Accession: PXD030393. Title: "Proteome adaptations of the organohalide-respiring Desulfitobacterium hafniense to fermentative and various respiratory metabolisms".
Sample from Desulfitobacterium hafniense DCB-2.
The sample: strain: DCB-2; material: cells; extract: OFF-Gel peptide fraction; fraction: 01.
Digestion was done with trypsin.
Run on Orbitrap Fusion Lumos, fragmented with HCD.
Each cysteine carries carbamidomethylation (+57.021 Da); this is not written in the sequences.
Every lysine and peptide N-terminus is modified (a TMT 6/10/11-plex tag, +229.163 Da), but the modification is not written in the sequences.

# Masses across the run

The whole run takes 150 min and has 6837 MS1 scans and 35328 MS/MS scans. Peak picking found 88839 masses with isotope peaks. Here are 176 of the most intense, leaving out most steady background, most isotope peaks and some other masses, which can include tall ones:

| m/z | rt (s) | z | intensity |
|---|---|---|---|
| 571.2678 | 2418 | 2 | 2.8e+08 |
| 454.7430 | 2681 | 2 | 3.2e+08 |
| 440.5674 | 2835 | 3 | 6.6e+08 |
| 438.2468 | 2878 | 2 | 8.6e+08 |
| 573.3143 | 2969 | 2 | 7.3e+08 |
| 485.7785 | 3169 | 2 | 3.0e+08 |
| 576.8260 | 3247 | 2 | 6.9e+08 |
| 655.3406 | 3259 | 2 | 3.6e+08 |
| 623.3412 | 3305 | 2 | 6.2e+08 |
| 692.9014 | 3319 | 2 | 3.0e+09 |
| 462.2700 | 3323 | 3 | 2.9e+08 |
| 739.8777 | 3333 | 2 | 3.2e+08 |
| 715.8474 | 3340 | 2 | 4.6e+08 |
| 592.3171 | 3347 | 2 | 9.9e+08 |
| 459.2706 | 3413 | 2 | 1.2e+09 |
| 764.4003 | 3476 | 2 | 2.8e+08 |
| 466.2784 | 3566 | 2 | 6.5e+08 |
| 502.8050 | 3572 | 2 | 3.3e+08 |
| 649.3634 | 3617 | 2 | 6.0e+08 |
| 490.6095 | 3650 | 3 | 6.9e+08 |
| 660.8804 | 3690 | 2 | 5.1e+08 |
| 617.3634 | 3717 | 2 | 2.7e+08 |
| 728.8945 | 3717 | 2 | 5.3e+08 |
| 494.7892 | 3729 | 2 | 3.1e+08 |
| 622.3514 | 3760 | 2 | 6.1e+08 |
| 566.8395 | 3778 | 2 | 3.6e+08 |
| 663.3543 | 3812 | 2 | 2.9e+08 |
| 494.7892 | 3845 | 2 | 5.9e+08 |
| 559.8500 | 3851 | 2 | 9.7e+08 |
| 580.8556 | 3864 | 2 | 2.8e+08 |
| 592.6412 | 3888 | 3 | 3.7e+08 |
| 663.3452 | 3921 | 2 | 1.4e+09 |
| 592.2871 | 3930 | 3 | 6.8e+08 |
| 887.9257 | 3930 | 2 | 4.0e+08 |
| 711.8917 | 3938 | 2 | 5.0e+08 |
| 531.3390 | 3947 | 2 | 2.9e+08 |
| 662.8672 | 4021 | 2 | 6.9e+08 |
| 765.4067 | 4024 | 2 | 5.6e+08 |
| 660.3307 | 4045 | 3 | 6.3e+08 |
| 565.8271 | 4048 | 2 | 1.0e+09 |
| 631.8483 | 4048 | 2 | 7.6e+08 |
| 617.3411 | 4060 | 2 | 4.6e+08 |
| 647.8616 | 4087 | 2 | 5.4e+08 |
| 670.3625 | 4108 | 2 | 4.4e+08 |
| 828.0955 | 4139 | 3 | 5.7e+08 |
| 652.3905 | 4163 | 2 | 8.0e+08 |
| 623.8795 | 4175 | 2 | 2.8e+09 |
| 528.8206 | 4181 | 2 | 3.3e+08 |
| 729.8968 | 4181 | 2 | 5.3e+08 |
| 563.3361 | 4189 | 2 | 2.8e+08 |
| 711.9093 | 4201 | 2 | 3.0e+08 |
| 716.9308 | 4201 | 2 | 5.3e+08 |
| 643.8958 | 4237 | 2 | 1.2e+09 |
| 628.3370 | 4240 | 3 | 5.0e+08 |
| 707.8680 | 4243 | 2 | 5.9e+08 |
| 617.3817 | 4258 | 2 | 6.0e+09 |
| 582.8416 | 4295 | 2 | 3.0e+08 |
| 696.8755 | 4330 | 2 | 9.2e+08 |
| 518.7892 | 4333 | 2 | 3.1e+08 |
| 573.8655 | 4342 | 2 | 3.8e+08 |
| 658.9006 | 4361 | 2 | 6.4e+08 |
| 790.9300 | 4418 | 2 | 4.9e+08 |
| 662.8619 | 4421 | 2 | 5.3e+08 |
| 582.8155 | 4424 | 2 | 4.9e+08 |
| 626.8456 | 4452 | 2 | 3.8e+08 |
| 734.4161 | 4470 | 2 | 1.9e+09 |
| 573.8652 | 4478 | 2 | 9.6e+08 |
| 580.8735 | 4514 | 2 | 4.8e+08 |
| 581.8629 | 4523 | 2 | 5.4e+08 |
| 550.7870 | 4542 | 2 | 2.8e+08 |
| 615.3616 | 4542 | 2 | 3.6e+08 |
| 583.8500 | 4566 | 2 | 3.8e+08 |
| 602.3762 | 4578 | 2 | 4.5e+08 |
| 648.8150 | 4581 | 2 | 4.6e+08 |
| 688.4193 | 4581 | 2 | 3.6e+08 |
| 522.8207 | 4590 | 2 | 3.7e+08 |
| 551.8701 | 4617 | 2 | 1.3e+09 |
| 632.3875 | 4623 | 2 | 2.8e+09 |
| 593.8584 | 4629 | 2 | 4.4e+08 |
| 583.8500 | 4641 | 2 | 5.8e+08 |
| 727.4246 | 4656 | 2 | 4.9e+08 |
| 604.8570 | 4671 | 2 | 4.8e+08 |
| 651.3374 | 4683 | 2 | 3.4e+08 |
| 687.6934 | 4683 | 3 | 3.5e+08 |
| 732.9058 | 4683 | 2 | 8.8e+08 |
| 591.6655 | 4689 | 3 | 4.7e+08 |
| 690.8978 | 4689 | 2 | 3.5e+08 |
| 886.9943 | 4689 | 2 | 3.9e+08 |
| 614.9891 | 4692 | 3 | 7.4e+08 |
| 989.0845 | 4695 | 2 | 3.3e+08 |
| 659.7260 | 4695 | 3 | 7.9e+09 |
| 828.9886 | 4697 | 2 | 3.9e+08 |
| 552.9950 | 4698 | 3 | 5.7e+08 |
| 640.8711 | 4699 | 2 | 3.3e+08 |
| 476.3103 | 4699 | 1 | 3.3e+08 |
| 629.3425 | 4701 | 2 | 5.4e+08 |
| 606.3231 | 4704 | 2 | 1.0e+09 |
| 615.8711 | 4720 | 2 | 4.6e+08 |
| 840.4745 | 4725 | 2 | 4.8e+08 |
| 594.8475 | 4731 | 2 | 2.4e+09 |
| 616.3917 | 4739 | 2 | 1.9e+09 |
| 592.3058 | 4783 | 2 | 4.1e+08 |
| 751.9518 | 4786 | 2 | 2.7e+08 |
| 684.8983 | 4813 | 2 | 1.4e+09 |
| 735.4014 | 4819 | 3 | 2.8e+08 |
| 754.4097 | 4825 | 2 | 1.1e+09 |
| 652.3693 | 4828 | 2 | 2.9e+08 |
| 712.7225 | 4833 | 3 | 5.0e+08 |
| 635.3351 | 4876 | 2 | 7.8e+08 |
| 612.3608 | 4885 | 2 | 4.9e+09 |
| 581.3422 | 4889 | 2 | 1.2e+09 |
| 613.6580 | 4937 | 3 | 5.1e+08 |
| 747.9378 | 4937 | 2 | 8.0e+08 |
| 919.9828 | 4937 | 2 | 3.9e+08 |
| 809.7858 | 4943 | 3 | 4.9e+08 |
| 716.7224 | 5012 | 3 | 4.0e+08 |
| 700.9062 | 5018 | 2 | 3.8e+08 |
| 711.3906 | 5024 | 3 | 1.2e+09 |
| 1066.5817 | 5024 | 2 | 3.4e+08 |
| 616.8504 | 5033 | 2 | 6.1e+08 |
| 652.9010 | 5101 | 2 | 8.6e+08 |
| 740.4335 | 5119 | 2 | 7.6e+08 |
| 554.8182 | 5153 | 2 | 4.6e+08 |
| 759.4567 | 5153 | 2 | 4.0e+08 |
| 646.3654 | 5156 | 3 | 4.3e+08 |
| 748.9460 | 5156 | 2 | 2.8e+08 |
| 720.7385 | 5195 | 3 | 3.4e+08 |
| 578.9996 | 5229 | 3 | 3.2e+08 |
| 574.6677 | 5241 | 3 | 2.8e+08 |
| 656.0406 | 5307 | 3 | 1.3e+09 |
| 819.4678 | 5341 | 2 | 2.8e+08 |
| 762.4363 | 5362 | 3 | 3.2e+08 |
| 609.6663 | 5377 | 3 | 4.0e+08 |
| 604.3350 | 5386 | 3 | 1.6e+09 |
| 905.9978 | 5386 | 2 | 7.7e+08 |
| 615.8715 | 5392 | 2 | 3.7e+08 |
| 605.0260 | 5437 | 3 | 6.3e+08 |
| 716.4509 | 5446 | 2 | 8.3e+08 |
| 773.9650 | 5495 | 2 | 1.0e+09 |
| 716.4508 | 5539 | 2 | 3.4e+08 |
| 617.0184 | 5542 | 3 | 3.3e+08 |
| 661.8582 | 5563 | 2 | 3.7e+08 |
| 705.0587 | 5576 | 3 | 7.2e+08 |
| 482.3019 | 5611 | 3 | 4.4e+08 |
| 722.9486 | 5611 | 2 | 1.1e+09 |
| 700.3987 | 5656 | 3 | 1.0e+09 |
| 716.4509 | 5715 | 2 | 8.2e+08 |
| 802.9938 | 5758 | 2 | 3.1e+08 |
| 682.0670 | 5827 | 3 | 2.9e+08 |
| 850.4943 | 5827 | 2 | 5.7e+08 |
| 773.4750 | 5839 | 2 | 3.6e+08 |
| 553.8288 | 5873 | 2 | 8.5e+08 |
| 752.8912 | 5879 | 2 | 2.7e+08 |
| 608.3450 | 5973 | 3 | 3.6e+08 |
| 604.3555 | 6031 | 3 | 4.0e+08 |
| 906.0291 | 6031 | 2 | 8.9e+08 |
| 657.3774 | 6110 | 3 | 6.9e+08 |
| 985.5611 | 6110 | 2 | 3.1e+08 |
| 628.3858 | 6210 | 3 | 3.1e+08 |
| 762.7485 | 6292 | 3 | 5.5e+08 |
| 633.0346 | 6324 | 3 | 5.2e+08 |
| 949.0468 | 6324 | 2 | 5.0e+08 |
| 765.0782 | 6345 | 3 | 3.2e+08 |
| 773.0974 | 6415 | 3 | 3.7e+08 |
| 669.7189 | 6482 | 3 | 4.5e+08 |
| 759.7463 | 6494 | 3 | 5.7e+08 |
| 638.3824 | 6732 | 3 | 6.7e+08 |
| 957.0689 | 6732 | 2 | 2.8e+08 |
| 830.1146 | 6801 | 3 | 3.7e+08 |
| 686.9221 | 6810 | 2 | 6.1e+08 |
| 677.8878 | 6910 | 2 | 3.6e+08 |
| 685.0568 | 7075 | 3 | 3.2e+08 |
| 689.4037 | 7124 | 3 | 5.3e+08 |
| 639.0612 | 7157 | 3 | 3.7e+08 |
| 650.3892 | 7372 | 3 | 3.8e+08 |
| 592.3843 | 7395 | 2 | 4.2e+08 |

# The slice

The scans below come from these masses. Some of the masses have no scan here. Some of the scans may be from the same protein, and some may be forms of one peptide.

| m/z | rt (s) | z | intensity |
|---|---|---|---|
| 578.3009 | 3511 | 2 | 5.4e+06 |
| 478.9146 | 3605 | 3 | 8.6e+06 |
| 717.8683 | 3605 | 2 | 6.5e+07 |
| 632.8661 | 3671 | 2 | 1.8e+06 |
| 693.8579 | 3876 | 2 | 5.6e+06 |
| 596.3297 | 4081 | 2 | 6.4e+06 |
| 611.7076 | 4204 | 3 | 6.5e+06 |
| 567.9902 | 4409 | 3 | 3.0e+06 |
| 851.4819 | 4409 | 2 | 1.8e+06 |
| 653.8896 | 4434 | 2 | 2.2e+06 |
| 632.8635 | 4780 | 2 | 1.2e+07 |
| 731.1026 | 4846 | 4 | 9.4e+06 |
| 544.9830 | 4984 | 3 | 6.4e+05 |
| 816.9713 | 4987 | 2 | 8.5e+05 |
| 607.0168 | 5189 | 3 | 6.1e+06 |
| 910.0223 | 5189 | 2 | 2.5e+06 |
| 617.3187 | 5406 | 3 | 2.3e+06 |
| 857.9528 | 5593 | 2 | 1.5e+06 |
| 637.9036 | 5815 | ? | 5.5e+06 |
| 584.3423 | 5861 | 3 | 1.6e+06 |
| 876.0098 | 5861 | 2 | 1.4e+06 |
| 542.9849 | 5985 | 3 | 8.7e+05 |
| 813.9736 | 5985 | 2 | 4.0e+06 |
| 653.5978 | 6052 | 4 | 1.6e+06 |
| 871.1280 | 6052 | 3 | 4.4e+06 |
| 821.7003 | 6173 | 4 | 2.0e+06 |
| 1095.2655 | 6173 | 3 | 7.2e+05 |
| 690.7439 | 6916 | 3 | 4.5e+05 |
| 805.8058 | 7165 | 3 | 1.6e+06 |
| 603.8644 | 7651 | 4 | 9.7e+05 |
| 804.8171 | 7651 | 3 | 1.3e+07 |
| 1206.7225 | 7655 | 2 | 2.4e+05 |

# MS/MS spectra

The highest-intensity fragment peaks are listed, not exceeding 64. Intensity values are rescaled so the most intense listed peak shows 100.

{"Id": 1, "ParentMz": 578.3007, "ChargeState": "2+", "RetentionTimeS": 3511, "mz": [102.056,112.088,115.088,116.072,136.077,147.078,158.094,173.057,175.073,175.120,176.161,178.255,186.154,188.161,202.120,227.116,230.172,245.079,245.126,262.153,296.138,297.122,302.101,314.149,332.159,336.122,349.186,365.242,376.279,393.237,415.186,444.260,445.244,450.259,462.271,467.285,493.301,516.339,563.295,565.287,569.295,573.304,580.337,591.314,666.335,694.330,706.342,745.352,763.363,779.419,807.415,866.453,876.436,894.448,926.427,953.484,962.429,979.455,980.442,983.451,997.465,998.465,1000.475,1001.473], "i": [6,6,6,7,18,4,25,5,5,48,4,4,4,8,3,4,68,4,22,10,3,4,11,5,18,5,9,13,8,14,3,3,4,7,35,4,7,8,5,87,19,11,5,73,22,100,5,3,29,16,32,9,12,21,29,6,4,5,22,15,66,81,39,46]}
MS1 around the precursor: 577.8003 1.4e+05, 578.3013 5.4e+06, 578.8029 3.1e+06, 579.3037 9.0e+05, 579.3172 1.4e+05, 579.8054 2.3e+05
Peak annotations: imm(E) = 102.056, imm(R-NH3) = 112.088, imm(Y) = 136.077, int(SS-CO) = 147.078, y1-NH3 = 158.094, int(GD) = 173.057, int(SS) = 175.073, y1 = 175.120, cleaved tag = 230.172, int(DE) = 245.079, y2-NH3 = 245.126, y2 = 262.153, int(GDE) = 302.101, y3-NH3 = 332.159, y3 = 349.186, a1 = 365.242, b1 = 393.237, int(GDEL) = 415.186, y4-H2O = 444.260, y4-NH3 = 445.244, b2 = 450.259, y4 = 462.271, b3 = 565.287, prec-H2O(2+) = 569.295, y5-H2O = 573.304, y5 = 591.314, a4 = 666.335, b4 = 694.330, y6 = 706.342, y7-H2O = 745.352, y7 = 763.363, a5 = 779.419, b5 = 807.415, a6 = 866.453, b6-H2O = 876.436, b6 = 894.448
Proposed sequence: YGDELSSR
Conf.: 99%
Alternatives: none
Source protein: Nuclease SbcCD subunit C (Dhaf_0760, B8FW38)

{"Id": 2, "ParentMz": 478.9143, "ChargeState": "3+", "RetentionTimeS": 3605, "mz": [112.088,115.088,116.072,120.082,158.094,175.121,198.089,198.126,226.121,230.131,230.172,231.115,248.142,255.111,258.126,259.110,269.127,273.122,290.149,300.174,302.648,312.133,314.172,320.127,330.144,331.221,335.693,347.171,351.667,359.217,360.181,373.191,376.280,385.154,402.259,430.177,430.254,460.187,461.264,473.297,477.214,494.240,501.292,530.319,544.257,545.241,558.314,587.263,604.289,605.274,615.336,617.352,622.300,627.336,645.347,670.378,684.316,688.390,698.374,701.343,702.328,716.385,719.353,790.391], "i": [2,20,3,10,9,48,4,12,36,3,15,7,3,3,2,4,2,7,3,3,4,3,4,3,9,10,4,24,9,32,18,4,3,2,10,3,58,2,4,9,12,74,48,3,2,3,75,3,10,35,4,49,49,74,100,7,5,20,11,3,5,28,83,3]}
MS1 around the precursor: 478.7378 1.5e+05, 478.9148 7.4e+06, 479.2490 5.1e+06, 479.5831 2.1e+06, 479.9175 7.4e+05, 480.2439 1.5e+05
Peak annotations: imm(R-NH3) = 112.088, imm(F) = 120.082, y1-NH3 = 158.094, y1 = 175.121, int(PQ-CO) = 198.126, int(PQ) = 226.121, cleaved tag = 230.172, y2-NH3 = 273.122, y2 = 290.149, y5-H2O(2+) = 302.648, int(FGD) = 320.127, y3-NH3 = 330.144, a1 = 331.221, y3 = 347.171, y6-NH3(2+) = 351.667, b1 = 359.217, y6(2+) = 360.181, int(PQF) = 373.191, a2 = 402.259, b2 = 430.254, a3 = 473.297, y4-NH3 = 477.214, y4 = 494.240, b3 = 501.292, a4 = 530.319, int(PQFGD) = 545.241, b4 = 558.314, y5-H2O = 604.289, y5-NH3 = 605.274, a5 = 617.352, y5 = 622.300, b5-H2O = 627.336, b5 = 645.347, a6 = 688.390, b6-H2O = 698.374, y6-H2O = 701.343, y6-NH3 = 702.328, b6 = 716.385, y6 = 719.353, y7 = 790.391
Proposed sequence: EAAGSAPQFGDR
Conf.: 99%
Alternatives: none
Source protein: Delta-aminolevulinic acid dehydratase (Dhaf_3351, B8G2L9)

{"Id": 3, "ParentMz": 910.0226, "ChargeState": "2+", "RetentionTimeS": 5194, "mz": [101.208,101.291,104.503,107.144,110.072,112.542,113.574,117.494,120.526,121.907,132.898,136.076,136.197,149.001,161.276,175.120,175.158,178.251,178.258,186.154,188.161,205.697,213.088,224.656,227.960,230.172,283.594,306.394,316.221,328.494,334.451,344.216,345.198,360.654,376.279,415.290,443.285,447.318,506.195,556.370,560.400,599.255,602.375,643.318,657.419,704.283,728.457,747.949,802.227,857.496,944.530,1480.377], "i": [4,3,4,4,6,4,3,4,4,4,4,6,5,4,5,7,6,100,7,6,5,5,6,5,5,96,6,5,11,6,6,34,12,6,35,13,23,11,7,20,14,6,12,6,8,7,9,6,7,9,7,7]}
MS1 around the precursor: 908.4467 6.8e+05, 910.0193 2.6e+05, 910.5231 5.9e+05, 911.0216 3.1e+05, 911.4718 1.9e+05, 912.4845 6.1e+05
Peak annotations: cleaved tag = 230.172, a1 = 316.221, b1 = 344.216, y1 = 376.279, a2 = 415.290, b2 = 443.285, y2 = 447.318, b3 = 556.370, y3 = 560.400, b4 = 657.419, b5 = 728.457, b6 = 857.496, b7 = 944.530
Proposed sequence: NVLTAESAEDLAK
Conf.: 99%
Alternatives: none
Source protein: Urocanate reductase (Dhaf_1658, B8FPP0)

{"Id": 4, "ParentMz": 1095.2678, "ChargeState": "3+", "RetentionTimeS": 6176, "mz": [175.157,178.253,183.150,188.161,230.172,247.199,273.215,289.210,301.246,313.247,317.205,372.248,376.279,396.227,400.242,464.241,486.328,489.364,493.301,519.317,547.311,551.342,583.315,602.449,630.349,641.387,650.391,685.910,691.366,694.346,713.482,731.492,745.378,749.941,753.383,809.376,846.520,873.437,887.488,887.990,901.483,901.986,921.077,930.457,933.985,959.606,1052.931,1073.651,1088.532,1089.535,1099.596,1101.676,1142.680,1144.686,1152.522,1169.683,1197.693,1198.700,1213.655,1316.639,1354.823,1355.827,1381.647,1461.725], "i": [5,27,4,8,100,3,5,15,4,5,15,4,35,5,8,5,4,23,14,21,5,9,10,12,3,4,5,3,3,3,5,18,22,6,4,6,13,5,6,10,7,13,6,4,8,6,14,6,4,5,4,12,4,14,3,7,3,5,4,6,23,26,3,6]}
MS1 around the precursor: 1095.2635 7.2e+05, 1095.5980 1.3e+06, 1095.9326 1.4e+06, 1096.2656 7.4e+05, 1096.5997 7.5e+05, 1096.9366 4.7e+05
Peak annotations: cleaved tag = 230.172, a1 = 289.210, b1 = 317.205, y1 = 376.279, int(PIAN) = 396.227, b2-CH4SO = 400.242, b2 = 464.241, int(AGK) = 486.328, y2 = 489.364, b3-CH4SO = 547.311, a3 = 583.315, y3 = 602.449, b4-CH4SO = 694.346, y4-H2O = 713.482, y4 = 731.492, b5-CH4SO = 809.376, y5 = 846.520, y6 = 959.606, y7 = 1073.651, y8 = 1144.686, b9-CH4SO = 1152.522, y19-NH3(2+) = 1197.693, y10 = 1354.823, y10 iso1 = 1355.827
Proposed sequence: SM(ox)FM(ox)DQGGTVEAGKPIANIDEILK
Conf.: 90%
Alternatives: none
Source protein: Urocanate reductase (Dhaf_1658, B8FPP0)

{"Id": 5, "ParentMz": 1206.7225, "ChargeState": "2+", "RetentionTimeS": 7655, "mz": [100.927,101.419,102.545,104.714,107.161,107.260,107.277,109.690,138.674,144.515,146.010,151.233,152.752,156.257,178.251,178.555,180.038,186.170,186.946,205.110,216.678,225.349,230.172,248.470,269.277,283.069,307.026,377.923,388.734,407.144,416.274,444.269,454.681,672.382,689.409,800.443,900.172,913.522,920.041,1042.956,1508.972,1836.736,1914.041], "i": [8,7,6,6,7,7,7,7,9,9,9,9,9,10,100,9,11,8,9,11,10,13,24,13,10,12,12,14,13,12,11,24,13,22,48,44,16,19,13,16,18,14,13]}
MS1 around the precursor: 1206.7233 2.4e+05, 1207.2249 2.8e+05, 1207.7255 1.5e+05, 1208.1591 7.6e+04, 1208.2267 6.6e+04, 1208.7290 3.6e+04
Peak annotations: cleaved tag = 230.172, a2 = 416.274, b2 = 444.269, b4 = 672.382, y4 = 689.409, b6 = 800.443, b7 = 913.522
Proposed sequence: DVVEAGIPAVLLFGLPESK
Conf.: 90%
Alternatives: none
Source protein: Delta-aminolevulinic acid dehydratase (Dhaf_3351, B8G2L9)

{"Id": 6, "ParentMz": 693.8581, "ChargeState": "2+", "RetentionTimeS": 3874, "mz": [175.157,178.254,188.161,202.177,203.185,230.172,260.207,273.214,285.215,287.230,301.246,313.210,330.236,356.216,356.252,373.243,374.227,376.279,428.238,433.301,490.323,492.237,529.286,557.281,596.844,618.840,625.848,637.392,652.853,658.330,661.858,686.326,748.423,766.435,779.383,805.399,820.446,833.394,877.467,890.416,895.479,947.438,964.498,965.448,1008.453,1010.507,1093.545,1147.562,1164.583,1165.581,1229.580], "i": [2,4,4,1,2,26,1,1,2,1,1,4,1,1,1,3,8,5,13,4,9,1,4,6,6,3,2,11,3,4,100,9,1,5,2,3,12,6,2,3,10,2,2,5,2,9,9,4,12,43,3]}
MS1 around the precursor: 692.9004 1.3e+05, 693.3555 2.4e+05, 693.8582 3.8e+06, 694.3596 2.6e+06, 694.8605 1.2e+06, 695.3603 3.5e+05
Peak annotations: cleaved tag = 230.172, y1 = 376.279, b2-CH4SO = 428.238, y2 = 433.301, y3 = 490.323, b2 = 492.237, b3-CH4SO = 557.281, y4 = 637.392, prec-CH4SO(2+) = 661.858, b4-CH4SO = 686.326, y5-H2O = 748.423, y5 = 766.435, b5-CH4SO = 833.394, y6-H2O = 877.467, b6-CH4SO = 890.416, y6 = 895.479, b7-CH4SO = 947.438, y7 = 1010.507
Proposed sequence: M(ox)DEEFGGK
Conf.: 99%
Alternatives: none
Source protein: Urocanate reductase (Dhaf_1658, B8FPP0)

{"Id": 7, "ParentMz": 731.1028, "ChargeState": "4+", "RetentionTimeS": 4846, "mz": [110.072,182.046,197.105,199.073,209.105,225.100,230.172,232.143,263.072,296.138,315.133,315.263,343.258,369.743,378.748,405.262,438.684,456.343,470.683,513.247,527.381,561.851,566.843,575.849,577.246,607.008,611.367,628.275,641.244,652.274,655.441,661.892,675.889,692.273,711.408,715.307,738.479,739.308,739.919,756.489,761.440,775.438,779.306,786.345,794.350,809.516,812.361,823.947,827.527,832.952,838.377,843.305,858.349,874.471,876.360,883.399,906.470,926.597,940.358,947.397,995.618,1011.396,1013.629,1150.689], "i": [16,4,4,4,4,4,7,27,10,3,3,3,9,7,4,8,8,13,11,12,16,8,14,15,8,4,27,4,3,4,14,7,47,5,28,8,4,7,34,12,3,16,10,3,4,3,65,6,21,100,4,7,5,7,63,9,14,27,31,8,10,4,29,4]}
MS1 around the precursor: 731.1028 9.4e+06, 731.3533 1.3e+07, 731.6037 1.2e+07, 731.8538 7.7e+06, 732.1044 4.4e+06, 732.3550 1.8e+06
Peak annotations: imm(H) = 110.072, int(SH-CO) = 197.105, int(HA) = 209.105, int(SH) = 225.100, cleaved tag = 230.172, y2 = 232.143, int(DM(ox)) = 263.072, int(SHA) = 296.138, int(AGAD) = 315.133, a1 = 315.263, b1 = 343.258, b2 = 456.343, y8(2+) = 470.683, b3 = 527.381, b9-H2O(2+) = 566.843, b9(2+) = 575.849, b10(2+) = 611.367, y5 = 641.244, b4 = 655.441, b11(2+) = 675.889, b12(2+) = 711.408, b5-H2O = 738.479, b13(2+) = 739.919, b5 = 756.489, b14(2+) = 775.438, b6-H2O = 809.516, b15-H2O(2+) = 823.947, b6 = 827.527, b15(2+) = 832.952, y7 = 843.305, b16(2+) = 906.470, b7 = 926.597, y8 = 940.358, b8-H2O = 995.618, y9 = 1011.396, b8 = 1013.629, b9 = 1150.689
Proposed sequence: LLAQTAVSHAEAGADM(ox)VAPSDMM(diox)DGR
Conf.: 50%
Alternatives: LLAQTAVSHAEAGADM(ox)VAPSDM(diox)MDGR 40%
These differ only in where the modification sits.
Source protein: Delta-aminolevulinic acid dehydratase (Dhaf_3351, B8G2L9)

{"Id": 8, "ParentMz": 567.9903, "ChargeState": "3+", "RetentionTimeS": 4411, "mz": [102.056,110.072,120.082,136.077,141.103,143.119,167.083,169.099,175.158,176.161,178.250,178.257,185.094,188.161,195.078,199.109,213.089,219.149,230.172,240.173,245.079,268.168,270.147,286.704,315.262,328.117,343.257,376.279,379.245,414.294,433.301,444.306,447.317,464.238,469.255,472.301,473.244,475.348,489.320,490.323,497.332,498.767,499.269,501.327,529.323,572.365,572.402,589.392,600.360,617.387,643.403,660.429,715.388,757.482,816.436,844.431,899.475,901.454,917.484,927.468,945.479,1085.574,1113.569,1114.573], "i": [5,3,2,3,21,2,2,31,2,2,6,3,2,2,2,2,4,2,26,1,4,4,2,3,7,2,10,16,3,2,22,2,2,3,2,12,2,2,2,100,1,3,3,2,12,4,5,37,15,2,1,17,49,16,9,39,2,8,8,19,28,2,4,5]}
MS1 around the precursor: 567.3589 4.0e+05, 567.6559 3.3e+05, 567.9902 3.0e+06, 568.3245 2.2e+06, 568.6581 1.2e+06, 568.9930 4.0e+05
Peak annotations: imm(E) = 102.056, int(PA-CO) = 141.103, int(PA) = 169.099, int(TP) = 199.109, cleaved tag = 230.172, int(DE) = 245.079, int(PAV) = 268.168, int(TPA) = 270.147, a1 = 315.262, b1 = 343.257, y1 = 376.279, y6(2+) = 379.245, y2 = 433.301, a2 = 444.306, b2 = 472.301, y3 = 490.323, a3 = 501.327, b3 = 529.323, y4-NH3 = 572.365, y4 = 589.392, b4 = 600.360, y5-NH3 = 643.403, y5 = 660.429, b5 = 715.388, y6 = 757.482, a6 = 816.436, b6 = 844.431, a7 = 917.484, b7-H2O = 927.468, b7 = 945.479, y9-NH3 = 1085.574, b9 = 1113.569, b9 iso1 = 1114.573
Proposed sequence: IEGADETPAVGGK
Conf.: 99%
Alternatives: none
Source protein: Urocanate reductase (Dhaf_1658, B8FPP0)

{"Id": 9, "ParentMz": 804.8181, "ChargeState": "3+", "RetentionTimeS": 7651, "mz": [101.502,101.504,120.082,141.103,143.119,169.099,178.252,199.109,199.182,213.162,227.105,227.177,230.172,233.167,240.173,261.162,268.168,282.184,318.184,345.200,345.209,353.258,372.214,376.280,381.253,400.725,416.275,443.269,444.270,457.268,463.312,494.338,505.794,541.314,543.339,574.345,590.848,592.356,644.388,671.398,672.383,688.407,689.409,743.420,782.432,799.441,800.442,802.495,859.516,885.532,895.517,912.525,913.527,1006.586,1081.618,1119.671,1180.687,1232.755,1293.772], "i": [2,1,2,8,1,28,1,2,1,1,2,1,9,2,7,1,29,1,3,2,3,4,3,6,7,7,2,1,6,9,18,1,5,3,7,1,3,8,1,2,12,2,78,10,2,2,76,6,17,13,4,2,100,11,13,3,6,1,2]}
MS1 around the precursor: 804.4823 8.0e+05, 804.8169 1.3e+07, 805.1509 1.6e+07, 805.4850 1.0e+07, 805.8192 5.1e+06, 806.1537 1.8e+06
The same neutral mass as scan 5, at another charge and at about the same time. Shared peaks include that scan's b2, b4, b6, b7 and y4.
Peak annotations: imm(F) = 120.082, int(PA-CO) = 141.103, int(PA) = 169.099, int(PE-CO) = 199.109, int(LL-CO) = 199.182, int(VL) = 213.162, int(PE) = 227.105, int(LL) = 227.177, cleaved tag = 230.172, int(LF-CO) = 233.167, int(LF) = 261.162, int(GIP) = 268.168, int(IPA) = 282.184, int(LFG) = 318.184, b1 = 345.200, y4(2+) = 345.209, y1 = 376.280, int(IPAV) = 381.253, a2 = 416.275, b2 = 444.270, y2 = 463.312, int(PAVLL) = 494.338, b3 = 543.339, y3-H2O = 574.345, y3 = 592.356, a4 = 644.388, y4-H2O = 671.398, b4 = 672.383, y4 = 689.409, b5 = 743.420, b6-H2O = 782.432, b6 = 800.442, y5 = 802.495, y6 = 859.516, a7 = 885.532, b7-H2O = 895.517, b7 = 913.527, y7 = 1006.586, b9 = 1081.618, y8 = 1119.671, b10 = 1180.687, y9 = 1232.755, b11 = 1293.772
Proposed sequence: DVVEAGIPAVLLFGLPESK
Conf.: 99%
Alternatives: none
Source protein: Delta-aminolevulinic acid dehydratase (Dhaf_3351, B8G2L9)

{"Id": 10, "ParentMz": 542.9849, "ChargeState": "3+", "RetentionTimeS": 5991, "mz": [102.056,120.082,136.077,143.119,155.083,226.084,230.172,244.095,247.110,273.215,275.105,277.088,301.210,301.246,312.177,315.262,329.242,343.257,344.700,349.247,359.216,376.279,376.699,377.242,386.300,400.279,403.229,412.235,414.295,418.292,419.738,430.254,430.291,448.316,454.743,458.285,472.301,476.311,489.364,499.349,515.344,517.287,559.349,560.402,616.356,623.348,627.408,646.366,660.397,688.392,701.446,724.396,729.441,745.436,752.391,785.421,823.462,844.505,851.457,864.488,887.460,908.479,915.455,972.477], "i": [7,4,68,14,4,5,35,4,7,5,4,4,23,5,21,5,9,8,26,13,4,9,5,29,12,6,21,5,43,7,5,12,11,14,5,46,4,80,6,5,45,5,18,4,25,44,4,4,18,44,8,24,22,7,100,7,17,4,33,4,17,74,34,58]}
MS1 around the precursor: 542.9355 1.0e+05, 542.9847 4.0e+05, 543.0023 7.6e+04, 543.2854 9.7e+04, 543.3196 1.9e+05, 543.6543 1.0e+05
Peak annotations: imm(E) = 102.056, cleaved tag = 230.172, b3 = 517.287, b4 = 616.356, b5 = 729.441, y7 = 785.421
Proposed sequence: GETVLLPDEVLGR
Conf.: 90%
Alternatives: none
Source protein: Transcriptional regulator, Crp/Fnr family (Dhaf_0687, B8FVW5)

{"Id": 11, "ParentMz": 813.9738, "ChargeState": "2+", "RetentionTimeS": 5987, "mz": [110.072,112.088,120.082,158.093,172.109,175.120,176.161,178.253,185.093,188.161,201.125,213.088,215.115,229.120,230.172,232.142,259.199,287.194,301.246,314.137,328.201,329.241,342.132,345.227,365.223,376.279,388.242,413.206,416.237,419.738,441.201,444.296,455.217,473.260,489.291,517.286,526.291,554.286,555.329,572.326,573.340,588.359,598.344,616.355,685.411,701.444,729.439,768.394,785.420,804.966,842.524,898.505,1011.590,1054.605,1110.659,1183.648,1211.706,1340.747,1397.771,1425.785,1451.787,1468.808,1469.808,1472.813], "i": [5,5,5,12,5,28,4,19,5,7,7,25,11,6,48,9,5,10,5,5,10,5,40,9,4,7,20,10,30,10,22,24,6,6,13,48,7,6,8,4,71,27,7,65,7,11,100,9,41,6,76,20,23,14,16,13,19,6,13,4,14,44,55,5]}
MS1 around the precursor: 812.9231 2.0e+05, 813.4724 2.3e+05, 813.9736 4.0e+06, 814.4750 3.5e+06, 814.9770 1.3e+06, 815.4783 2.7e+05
Same neutral mass as scan 10, at another charge and at about the same time. The peaks in common include scan 10's b3, b4, b5 and y7.
Peak annotations: imm(R-NH3) = 112.088, y1-NH3 = 158.093, y1 = 175.120, int(PD-CO) = 185.093, int(TV) = 201.125, int(PD) = 213.088, y2-NH3 = 215.115, int(EV) = 229.120, cleaved tag = 230.172, y2 = 232.142, a1 = 259.199, b1 = 287.194, y3-NH3 = 328.201, int(PDE) = 342.132, y3 = 345.227, a2 = 388.242, b2 = 416.237, int(PDEV) = 441.201, y4 = 444.296, int(LPDE) = 455.217, a3 = 489.291, b3 = 517.286, int(PDEVL) = 554.286, y5-H2O = 555.329, y5 = 573.340, a4 = 588.359, b4-H2O = 598.344, b4 = 616.355, a5 = 701.444, b5 = 729.439, y7-NH3 = 768.394, y7 = 785.420, prec-H2O(2+) = 804.966, b6 = 842.524, y8 = 898.505, y9 = 1011.590, b8 = 1054.605, y10 = 1110.659, b9 = 1183.648, y11 = 1211.706, y12 = 1340.747
Proposed sequence: GETVLLPDEVLGR
Conf.: 99%
Alternatives: none
Source protein: Transcriptional regulator, Crp/Fnr family (Dhaf_0687, B8FVW5)

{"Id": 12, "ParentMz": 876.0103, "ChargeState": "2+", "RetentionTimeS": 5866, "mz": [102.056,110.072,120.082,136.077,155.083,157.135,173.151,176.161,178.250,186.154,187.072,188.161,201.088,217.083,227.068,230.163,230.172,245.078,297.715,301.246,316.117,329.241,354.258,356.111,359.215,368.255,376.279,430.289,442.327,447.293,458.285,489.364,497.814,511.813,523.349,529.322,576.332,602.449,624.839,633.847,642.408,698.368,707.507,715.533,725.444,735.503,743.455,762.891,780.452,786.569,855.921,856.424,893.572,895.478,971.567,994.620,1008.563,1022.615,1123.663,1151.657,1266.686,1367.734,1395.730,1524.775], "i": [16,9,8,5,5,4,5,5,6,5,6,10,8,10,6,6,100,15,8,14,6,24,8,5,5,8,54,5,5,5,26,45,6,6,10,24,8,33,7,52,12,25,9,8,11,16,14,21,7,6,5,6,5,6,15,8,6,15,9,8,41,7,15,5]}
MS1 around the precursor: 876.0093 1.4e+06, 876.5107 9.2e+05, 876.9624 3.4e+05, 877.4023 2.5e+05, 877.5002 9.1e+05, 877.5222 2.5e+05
Peak annotations: imm(E) = 102.056, imm(F) = 120.082, cleaved tag = 230.172, a1 = 301.246, b1 = 329.241, y1 = 376.279, a2 = 430.289, b2 = 458.285, y2 = 523.349, b3 = 529.322, b4 = 642.408, b5-H2O = 725.444, b5 = 743.455, y4 = 780.452, y5 = 895.478, b7 = 971.567, y6 = 1008.563
Proposed sequence: VEALTIDQEFK
Conf.: 99%
Alternatives: none
Source protein: Nuclease SbcCD subunit C (Dhaf_0760, B8FW38)

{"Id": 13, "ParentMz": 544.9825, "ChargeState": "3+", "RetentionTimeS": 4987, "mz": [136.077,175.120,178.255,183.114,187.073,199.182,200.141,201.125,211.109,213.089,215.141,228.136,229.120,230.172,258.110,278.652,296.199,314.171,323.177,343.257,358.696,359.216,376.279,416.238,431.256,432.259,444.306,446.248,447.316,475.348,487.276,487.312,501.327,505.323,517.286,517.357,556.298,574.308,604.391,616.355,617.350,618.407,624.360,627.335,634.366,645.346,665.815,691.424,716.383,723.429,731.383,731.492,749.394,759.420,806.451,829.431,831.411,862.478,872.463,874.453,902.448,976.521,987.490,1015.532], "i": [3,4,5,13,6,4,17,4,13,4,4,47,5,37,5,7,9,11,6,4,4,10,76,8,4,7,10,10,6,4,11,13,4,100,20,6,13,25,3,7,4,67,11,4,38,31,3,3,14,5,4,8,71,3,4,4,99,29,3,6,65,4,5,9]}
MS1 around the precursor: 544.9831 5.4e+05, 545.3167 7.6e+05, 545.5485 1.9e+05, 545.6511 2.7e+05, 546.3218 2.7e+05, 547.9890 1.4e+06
Peak annotations: int(AD) = 187.073, cleaved tag = 230.172, int(AAD) = 258.110, b1 = 359.216, y1 = 376.279, b2 = 487.276, y2-H2O = 487.312, y2 = 505.323, b3-H2O = 556.298, b3 = 574.308, a4 = 617.350, y3 = 618.407, b4-H2O = 627.335, b4 = 645.346, b5 = 716.383, y4 = 731.492, b6 = 831.411, a7 = 874.453, b7 = 902.448, b8 = 1015.532
Proposed sequence: EQSAADAILEK
Conf.: 99%
Alternatives: none
Source protein: Nuclease SbcCD subunit C (Dhaf_0760, B8FW38)

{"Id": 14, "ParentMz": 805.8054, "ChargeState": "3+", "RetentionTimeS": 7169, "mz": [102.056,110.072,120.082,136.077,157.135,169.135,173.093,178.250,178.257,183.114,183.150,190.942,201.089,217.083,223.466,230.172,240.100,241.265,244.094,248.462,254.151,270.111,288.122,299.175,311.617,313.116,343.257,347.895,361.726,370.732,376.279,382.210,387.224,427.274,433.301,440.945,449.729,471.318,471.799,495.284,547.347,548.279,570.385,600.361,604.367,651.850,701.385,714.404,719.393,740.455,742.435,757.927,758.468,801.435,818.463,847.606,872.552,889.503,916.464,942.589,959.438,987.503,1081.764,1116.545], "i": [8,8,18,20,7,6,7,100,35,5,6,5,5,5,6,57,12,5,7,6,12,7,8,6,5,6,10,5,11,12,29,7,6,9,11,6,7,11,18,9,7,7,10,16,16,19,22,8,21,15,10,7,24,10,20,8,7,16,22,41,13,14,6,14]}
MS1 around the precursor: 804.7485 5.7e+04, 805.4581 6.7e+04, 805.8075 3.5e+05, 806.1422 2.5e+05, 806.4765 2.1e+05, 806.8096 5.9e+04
Peak annotations: cleaved tag = 230.172, int(ATD-H2O) = 270.111, int(ATD) = 288.122, y1 = 376.279, y2 = 433.301, y3 = 547.347, b3 = 570.385, y4 = 604.367, y5-H2O = 701.385, y5 = 719.393, b5-H2O = 740.455, b5 = 758.468, y6-NH3 = 801.435, y6 = 818.463, y7 = 889.503, b7 = 942.589
Proposed sequence: QVLTSLAIATDALAVDGNGK
Conf.: 98%
Alternatives: none
Source protein: Urocanate reductase (Dhaf_1658, B8FPP0)

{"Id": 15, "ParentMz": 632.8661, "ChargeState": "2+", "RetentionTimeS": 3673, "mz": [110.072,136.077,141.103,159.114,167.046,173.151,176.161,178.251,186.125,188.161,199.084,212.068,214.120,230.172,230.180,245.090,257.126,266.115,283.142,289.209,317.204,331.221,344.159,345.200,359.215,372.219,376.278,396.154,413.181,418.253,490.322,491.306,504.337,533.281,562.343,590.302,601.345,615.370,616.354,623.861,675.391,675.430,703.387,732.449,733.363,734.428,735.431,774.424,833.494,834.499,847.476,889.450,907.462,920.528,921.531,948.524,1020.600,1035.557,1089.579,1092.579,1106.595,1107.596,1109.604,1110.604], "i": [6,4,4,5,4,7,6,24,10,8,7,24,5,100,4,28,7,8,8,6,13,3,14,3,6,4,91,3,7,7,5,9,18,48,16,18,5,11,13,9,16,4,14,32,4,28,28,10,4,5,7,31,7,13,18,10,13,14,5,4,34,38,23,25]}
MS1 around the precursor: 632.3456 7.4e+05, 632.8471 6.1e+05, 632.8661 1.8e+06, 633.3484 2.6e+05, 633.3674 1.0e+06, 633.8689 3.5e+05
Peak annotations: no assignments
Proposed sequence: no peptide assigned

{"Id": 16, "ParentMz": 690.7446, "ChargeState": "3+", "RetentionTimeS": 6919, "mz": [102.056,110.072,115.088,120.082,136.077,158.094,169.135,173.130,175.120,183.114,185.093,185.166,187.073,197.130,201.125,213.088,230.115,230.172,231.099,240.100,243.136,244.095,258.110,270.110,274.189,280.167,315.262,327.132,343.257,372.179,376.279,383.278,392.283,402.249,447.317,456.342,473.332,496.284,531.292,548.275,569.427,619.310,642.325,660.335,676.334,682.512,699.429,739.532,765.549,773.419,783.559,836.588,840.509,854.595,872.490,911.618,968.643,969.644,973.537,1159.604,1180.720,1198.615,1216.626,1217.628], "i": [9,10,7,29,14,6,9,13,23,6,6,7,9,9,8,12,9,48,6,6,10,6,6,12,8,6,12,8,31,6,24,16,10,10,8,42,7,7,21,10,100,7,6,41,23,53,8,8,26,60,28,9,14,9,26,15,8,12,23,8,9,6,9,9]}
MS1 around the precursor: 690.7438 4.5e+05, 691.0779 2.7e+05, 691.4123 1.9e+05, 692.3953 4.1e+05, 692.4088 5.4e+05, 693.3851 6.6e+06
Peak annotations: imm(E) = 102.056, y1-NH3 = 158.094, int(TV-CO) = 173.130, y1 = 175.120, int(TV-H2O) = 183.114, int(GE) = 187.073, int(TV) = 201.125, int(ET-H2O) = 213.088, int(TAG) = 230.115, cleaved tag = 230.172, int(ET) = 231.099, int(EQ-H2O) = 240.100, int(LE) = 243.136, int(GGE) = 244.095, int(EQ) = 258.110, y2 = 274.189, a1 = 315.262, b1 = 343.257, int(LEE) = 372.179, y3 = 402.249, b2 = 456.342, y4 = 531.292, b3 = 569.427, y5-H2O = 642.325, y5 = 660.335, b4 = 682.512, b5-H2O = 765.549, y6 = 773.419, b5 = 783.559, b6-H2O = 836.588, b6 = 854.595, y7 = 872.490, b7 = 911.618, b8 = 968.643, y8 = 973.537, y10 = 1159.604, b10-H2O = 1180.720, y11-H2O = 1198.615, y11 = 1216.626, y11 iso1 = 1217.628
Proposed sequence: ILLITAGGETVLEEQVR
Conf.: 99%
Alternatives: none
Source protein: Nuclease SbcCD subunit C (Dhaf_0760, B8FW38)

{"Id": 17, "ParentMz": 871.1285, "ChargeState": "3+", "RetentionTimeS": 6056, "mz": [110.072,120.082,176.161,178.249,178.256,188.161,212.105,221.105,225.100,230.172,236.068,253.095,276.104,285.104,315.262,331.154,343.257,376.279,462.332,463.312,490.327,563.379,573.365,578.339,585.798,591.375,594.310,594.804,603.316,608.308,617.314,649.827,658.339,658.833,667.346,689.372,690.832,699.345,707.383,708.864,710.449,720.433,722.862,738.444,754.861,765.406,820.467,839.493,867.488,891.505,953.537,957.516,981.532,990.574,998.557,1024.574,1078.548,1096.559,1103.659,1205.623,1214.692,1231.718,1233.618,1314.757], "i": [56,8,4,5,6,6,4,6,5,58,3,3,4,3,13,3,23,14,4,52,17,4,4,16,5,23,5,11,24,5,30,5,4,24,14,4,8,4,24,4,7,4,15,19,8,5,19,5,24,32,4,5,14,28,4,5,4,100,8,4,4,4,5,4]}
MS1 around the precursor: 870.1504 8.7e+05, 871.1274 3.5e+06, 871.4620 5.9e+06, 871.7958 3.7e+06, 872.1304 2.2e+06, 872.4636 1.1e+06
Peak annotations: imm(H) = 110.072, imm(F) = 120.082, int(DH-CO) = 225.100, cleaved tag = 230.172, int(DH) = 253.095, int(M(ox)Q) = 276.104, int(HM(ox)) = 285.104, a1 = 315.262, b1 = 343.257, y1 = 376.279, a2 = 462.332, y2 = 463.312, b2 = 490.327, a3 = 563.379, b3-H2O = 573.365, y3 = 578.339, b3 = 591.375, b8-H2O(2+) = 608.308, b8(2+) = 617.314, y4-H2O = 689.372, b9(2+) = 690.832, y4 = 707.383, a4 = 710.449, b4-H2O = 720.433, b4 = 738.444, b10(2+) = 754.861, y5 = 820.467, a5 = 839.493, b5 = 867.488, y6 = 891.505, a6 = 953.537, b6 = 981.532, y7 = 990.574, b7-H2O = 1078.548, b7 = 1096.559, y8 = 1103.659, a8 = 1205.623, y9-NH3 = 1214.692, y9 = 1231.718, b8 = 1233.618, y10-CH4SO = 1314.757
Proposed sequence: LFTFENDHM(ox)QIVAIEDSK
Conf.: 99%
Alternatives: none
Source protein: Transcriptional regulator, Crp/Fnr family (Dhaf_0687, B8FVW5)

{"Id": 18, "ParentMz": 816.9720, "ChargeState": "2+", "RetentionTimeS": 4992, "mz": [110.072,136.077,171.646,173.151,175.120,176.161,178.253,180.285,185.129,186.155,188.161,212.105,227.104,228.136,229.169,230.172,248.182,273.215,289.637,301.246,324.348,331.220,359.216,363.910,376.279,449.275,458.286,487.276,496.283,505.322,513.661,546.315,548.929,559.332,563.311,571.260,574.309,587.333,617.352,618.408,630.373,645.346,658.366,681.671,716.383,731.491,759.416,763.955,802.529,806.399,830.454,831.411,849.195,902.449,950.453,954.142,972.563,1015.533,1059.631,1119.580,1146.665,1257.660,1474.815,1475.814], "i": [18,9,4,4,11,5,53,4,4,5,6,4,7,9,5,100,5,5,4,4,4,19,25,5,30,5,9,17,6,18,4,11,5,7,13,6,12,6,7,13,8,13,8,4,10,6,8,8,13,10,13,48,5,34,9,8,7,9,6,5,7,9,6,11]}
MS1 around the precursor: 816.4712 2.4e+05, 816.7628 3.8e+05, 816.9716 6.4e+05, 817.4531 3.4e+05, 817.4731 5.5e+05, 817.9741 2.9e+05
The same neutral mass as scan 13, at another charge and at about the same time. Shared peaks include that scan's b5, b6, b7, b8, y1, y2, y3 and y4.
Peak annotations: cleaved tag = 230.172, a1 = 331.220, b1 = 359.216, y1 = 376.279, b2 = 487.276, y2 = 505.322, a3 = 546.315, b3 = 574.309, a4 = 617.352, y3 = 618.408, b4 = 645.346, b5 = 716.383, y4 = 731.491, y5 = 802.529, b6 = 831.411, b7 = 902.449, b8 = 1015.533, y8 = 1059.631, y9 = 1146.665, b10 = 1257.660
Proposed sequence: EQSAADAILEK
Conf.: 99%
Alternatives: none
Source protein: Nuclease SbcCD subunit C (Dhaf_0760, B8FW38)

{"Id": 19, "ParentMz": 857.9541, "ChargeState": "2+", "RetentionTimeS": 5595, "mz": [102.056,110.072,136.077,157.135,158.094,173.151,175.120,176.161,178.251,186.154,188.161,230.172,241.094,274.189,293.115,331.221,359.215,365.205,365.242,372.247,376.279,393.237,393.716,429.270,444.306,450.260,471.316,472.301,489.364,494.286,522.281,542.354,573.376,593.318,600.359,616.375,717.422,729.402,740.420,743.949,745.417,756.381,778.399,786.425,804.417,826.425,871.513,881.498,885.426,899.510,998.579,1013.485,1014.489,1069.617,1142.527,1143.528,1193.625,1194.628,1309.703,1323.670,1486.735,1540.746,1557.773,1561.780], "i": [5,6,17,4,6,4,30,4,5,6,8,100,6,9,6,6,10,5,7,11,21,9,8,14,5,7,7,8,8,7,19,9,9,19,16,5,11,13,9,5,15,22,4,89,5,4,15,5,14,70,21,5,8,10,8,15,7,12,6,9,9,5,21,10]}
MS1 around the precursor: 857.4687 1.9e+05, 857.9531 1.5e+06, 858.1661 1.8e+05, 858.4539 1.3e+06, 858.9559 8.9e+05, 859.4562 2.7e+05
Peak annotations: imm(E) = 102.056, imm(Y) = 136.077, y1-NH3 = 158.094, y1 = 175.120, cleaved tag = 230.172, a1 = 365.242, b1 = 393.237, a2 = 494.286, b2 = 522.281, y5 = 573.376, b3 = 593.318, b4 = 756.381, b5 = 885.426, b6 = 1013.485, b7 = 1142.527, y10 = 1193.625
Proposed sequence: YEAYEQELTALR
Conf.: 99%
Alternatives: none
Source protein: Nuclease SbcCD subunit C (Dhaf_0760, B8FW38)

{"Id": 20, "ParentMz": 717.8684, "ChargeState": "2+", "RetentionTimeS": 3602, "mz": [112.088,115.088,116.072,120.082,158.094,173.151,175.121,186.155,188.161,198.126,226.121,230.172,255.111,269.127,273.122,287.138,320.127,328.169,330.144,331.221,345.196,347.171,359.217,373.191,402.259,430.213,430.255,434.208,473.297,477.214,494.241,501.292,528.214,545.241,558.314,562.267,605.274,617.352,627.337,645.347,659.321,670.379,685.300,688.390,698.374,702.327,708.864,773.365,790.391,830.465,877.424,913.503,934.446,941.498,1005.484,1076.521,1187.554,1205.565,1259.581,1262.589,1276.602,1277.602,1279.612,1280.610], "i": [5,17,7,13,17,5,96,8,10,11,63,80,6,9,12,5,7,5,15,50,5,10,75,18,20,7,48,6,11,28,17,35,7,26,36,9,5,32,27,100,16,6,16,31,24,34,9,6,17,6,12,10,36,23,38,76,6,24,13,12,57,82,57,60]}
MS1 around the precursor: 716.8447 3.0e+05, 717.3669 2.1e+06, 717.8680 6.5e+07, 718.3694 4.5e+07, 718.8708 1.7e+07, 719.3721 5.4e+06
Same neutral mass as scan 2, in a different charge state and at about the same time. The peaks in common include scan 2's b2, b3, b4, b5, y1, y3, y4 and y7.
Peak annotations: imm(R-NH3) = 112.088, imm(F) = 120.082, y1-NH3 = 158.094, y1 = 175.121, int(PQ-CO) = 198.126, int(PQ) = 226.121, cleaved tag = 230.172, y2-NH3 = 273.122, int(AAGS) = 287.138, int(FGD) = 320.127, y3-NH3 = 330.144, a1 = 331.221, y3 = 347.171, b1 = 359.217, int(PQF) = 373.191, a2 = 402.259, y8-H2O(2+) = 430.213, b2 = 430.255, a3 = 473.297, y4-NH3 = 477.214, y4 = 494.241, b3 = 501.292, int(PQFGD) = 545.241, b4 = 558.314, y5-NH3 = 605.274, a5 = 617.352, b5-H2O = 627.337, b5 = 645.347, b6-H2O = 698.374, y6-NH3 = 702.327, prec-H2O(2+) = 708.864, y7-NH3 = 773.365, y7 = 790.391, y8 = 877.424, a8 = 913.503, y9 = 934.446, b8 = 941.498, y10 = 1005.484, y11 = 1076.521
Proposed sequence: EAAGSAPQFGDR
Conf.: 99%
Alternatives: none
Source protein: Delta-aminolevulinic acid dehydratase (Dhaf_3351, B8G2L9)

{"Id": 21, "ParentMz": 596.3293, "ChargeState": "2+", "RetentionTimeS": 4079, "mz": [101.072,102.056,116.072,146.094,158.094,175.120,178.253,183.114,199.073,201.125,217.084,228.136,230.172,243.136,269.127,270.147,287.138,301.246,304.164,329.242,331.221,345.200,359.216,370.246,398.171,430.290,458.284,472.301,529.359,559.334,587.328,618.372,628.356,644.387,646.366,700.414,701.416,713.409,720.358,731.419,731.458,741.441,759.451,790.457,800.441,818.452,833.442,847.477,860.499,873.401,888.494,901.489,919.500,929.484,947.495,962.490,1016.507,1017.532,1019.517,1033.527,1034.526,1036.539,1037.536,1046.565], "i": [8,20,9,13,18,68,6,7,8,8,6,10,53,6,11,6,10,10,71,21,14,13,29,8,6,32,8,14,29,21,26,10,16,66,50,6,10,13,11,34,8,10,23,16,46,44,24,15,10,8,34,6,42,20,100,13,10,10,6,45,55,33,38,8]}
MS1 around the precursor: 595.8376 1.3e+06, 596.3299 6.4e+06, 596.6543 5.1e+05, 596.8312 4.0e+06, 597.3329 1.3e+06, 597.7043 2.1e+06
Peak annotations: imm(E) = 102.056, y1-NH3 = 158.094, y1 = 175.120, cleaved tag = 230.172, y2-NH3 = 287.138, y2 = 304.164, a1 = 331.221, b1 = 359.216, b2 = 472.301, b3 = 559.334, prec-H2O(2+) = 587.328, a4 = 618.372, b4-H2O = 628.356, b4 = 646.366, y6 = 720.358, a5 = 731.458, b5-H2O = 741.441, b5 = 759.451, y7 = 833.442, a6 = 860.499, b6 = 888.494, b7 = 1017.532
Proposed sequence: ELSSLEER
Conf.: 99%
Alternatives: none
Source protein: Nuclease SbcCD subunit C (Dhaf_0760, B8FW38)

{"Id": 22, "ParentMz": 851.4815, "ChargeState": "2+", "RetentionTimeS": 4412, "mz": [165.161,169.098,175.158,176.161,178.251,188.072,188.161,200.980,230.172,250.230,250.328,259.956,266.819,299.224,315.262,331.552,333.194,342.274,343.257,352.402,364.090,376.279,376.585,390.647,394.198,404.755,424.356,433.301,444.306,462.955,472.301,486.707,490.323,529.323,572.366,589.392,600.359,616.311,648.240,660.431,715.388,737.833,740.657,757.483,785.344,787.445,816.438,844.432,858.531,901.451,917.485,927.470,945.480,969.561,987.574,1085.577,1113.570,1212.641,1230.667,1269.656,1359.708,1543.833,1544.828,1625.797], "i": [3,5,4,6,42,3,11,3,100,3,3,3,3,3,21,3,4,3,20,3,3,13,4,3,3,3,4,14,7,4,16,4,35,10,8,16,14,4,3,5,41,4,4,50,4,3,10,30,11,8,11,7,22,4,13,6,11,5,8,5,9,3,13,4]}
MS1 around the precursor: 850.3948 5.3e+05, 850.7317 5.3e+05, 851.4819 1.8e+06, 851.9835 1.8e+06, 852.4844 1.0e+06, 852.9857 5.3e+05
Same neutral mass as scan 8, at another charge and at about the same time. The peaks in common include that scan's b7, b9, y1, y2, y3, y4, y5 and y6.
Peak annotations: int(PA) = 169.098, cleaved tag = 230.172, a1 = 315.262, b1 = 343.257, y1 = 376.279, y2 = 433.301, a2 = 444.306, b2 = 472.301, y3 = 490.323, b3 = 529.323, y4-NH3 = 572.366, y4 = 589.392, b4 = 600.359, y5 = 660.431, b5 = 715.388, y6 = 757.483, a6 = 816.438, b6 = 844.432, y7 = 858.531, a7 = 917.485, b7-H2O = 927.470, b7 = 945.480, y8-H2O = 969.561, y8 = 987.574, y9-NH3 = 1085.577, b9 = 1113.570, b10 = 1212.641, y11 = 1230.667, b11 = 1269.656, y12 = 1359.708
Proposed sequence: IEGADETPAVGGK
Conf.: 99%
Alternatives: none
Source protein: Urocanate reductase (Dhaf_1658, B8FPP0)

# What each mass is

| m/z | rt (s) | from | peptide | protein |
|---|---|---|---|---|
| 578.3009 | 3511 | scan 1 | YGDELSSR | Nuclease SbcCD subunit C (B8FW38) |
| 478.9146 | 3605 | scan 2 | EAAGSAPQFGDR | Delta-aminolevulinic acid dehydratase (B8G2L9) |
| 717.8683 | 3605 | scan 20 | EAAGSAPQFGDR | Delta-aminolevulinic acid dehydratase (B8G2L9) |
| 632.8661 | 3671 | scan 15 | unknown | - |
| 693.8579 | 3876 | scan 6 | M(ox)DEEFGGK | Urocanate reductase (B8FPP0) |
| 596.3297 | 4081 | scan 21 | ELSSLEER | Nuclease SbcCD subunit C (B8FW38) |
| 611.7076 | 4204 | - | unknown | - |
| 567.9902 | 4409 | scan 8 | IEGADETPAVGGK | Urocanate reductase (B8FPP0) |
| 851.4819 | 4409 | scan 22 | IEGADETPAVGGK | Urocanate reductase (B8FPP0) |
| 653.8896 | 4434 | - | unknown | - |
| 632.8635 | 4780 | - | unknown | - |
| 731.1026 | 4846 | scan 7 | LLAQTAVSHAEAGADM(ox)VAPSDMM(diox)DGR (site uncertain) | Delta-aminolevulinic acid dehydratase (B8G2L9) |
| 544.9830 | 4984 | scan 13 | EQSAADAILEK | Nuclease SbcCD subunit C (B8FW38) |
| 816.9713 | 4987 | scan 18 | EQSAADAILEK | Nuclease SbcCD subunit C (B8FW38) |
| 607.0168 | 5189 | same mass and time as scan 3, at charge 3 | NVLTAESAEDLAK | Urocanate reductase (B8FPP0) |
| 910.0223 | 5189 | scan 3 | NVLTAESAEDLAK | Urocanate reductase (B8FPP0) |
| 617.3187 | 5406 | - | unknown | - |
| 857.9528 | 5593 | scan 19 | YEAYEQELTALR | Nuclease SbcCD subunit C (B8FW38) |
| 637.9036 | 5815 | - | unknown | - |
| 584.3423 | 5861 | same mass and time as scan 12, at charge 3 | VEALTIDQEFK | Nuclease SbcCD subunit C (B8FW38) |
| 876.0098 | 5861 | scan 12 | VEALTIDQEFK | Nuclease SbcCD subunit C (B8FW38) |
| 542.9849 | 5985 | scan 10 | GETVLLPDEVLGR | Transcriptional regulator, Crp/Fnr family (B8FVW5) |
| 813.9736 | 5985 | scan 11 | GETVLLPDEVLGR | Transcriptional regulator, Crp/Fnr family (B8FVW5) |
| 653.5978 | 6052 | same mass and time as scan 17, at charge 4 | LFTFENDHM(ox)QIVAIEDSK | Transcriptional regulator, Crp/Fnr family (B8FVW5) |
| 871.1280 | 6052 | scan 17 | LFTFENDHM(ox)QIVAIEDSK | Transcriptional regulator, Crp/Fnr family (B8FVW5) |
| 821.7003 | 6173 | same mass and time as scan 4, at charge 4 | SM(ox)FM(ox)DQGGTVEAGKPIANIDEILK | Urocanate reductase (B8FPP0) |
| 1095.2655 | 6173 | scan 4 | SM(ox)FM(ox)DQGGTVEAGKPIANIDEILK | Urocanate reductase (B8FPP0) |
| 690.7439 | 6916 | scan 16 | ILLITAGGETVLEEQVR | Nuclease SbcCD subunit C (B8FW38) |
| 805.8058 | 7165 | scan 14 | QVLTSLAIATDALAVDGNGK | Urocanate reductase (B8FPP0) |
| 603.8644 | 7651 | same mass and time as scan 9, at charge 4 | DVVEAGIPAVLLFGLPESK | Delta-aminolevulinic acid dehydratase (B8G2L9) |
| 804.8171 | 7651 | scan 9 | DVVEAGIPAVLLFGLPESK | Delta-aminolevulinic acid dehydratase (B8G2L9) |
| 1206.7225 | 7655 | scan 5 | DVVEAGIPAVLLFGLPESK | Delta-aminolevulinic acid dehydratase (B8G2L9) |

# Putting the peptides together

- Scans 1, 12, 13, 16, 18, 19 and 21: 6 peptides of Nuclease SbcCD subunit C (Dhaf_0760, B8FW38). These scans cover residues 109-125, 177-184, 220-227, 348-358, 410-420 and 723-734 of its 1165 residues.
- Scans 2, 5, 7, 9 and 20: 3 peptides of Delta-aminolevulinic acid dehydratase (Dhaf_3351, B8G2L9). These scans cover residues 66-84, 145-170 and 205-216 of its 326 residues.
- Scans 3, 4, 6, 8, 14 and 22: 5 peptides of Urocanate reductase (Dhaf_1658, B8FPP0). These scans cover residues 68-80, 297-304, 513-532, 571-594 and 601-613 of its 715 residues.
- Scans 10, 11 and 17: 2 peptides of Transcriptional regulator, Crp/Fnr family (Dhaf_0687, B8FVW5). These scans cover residues 35-47 and 82-99 of its 228 residues.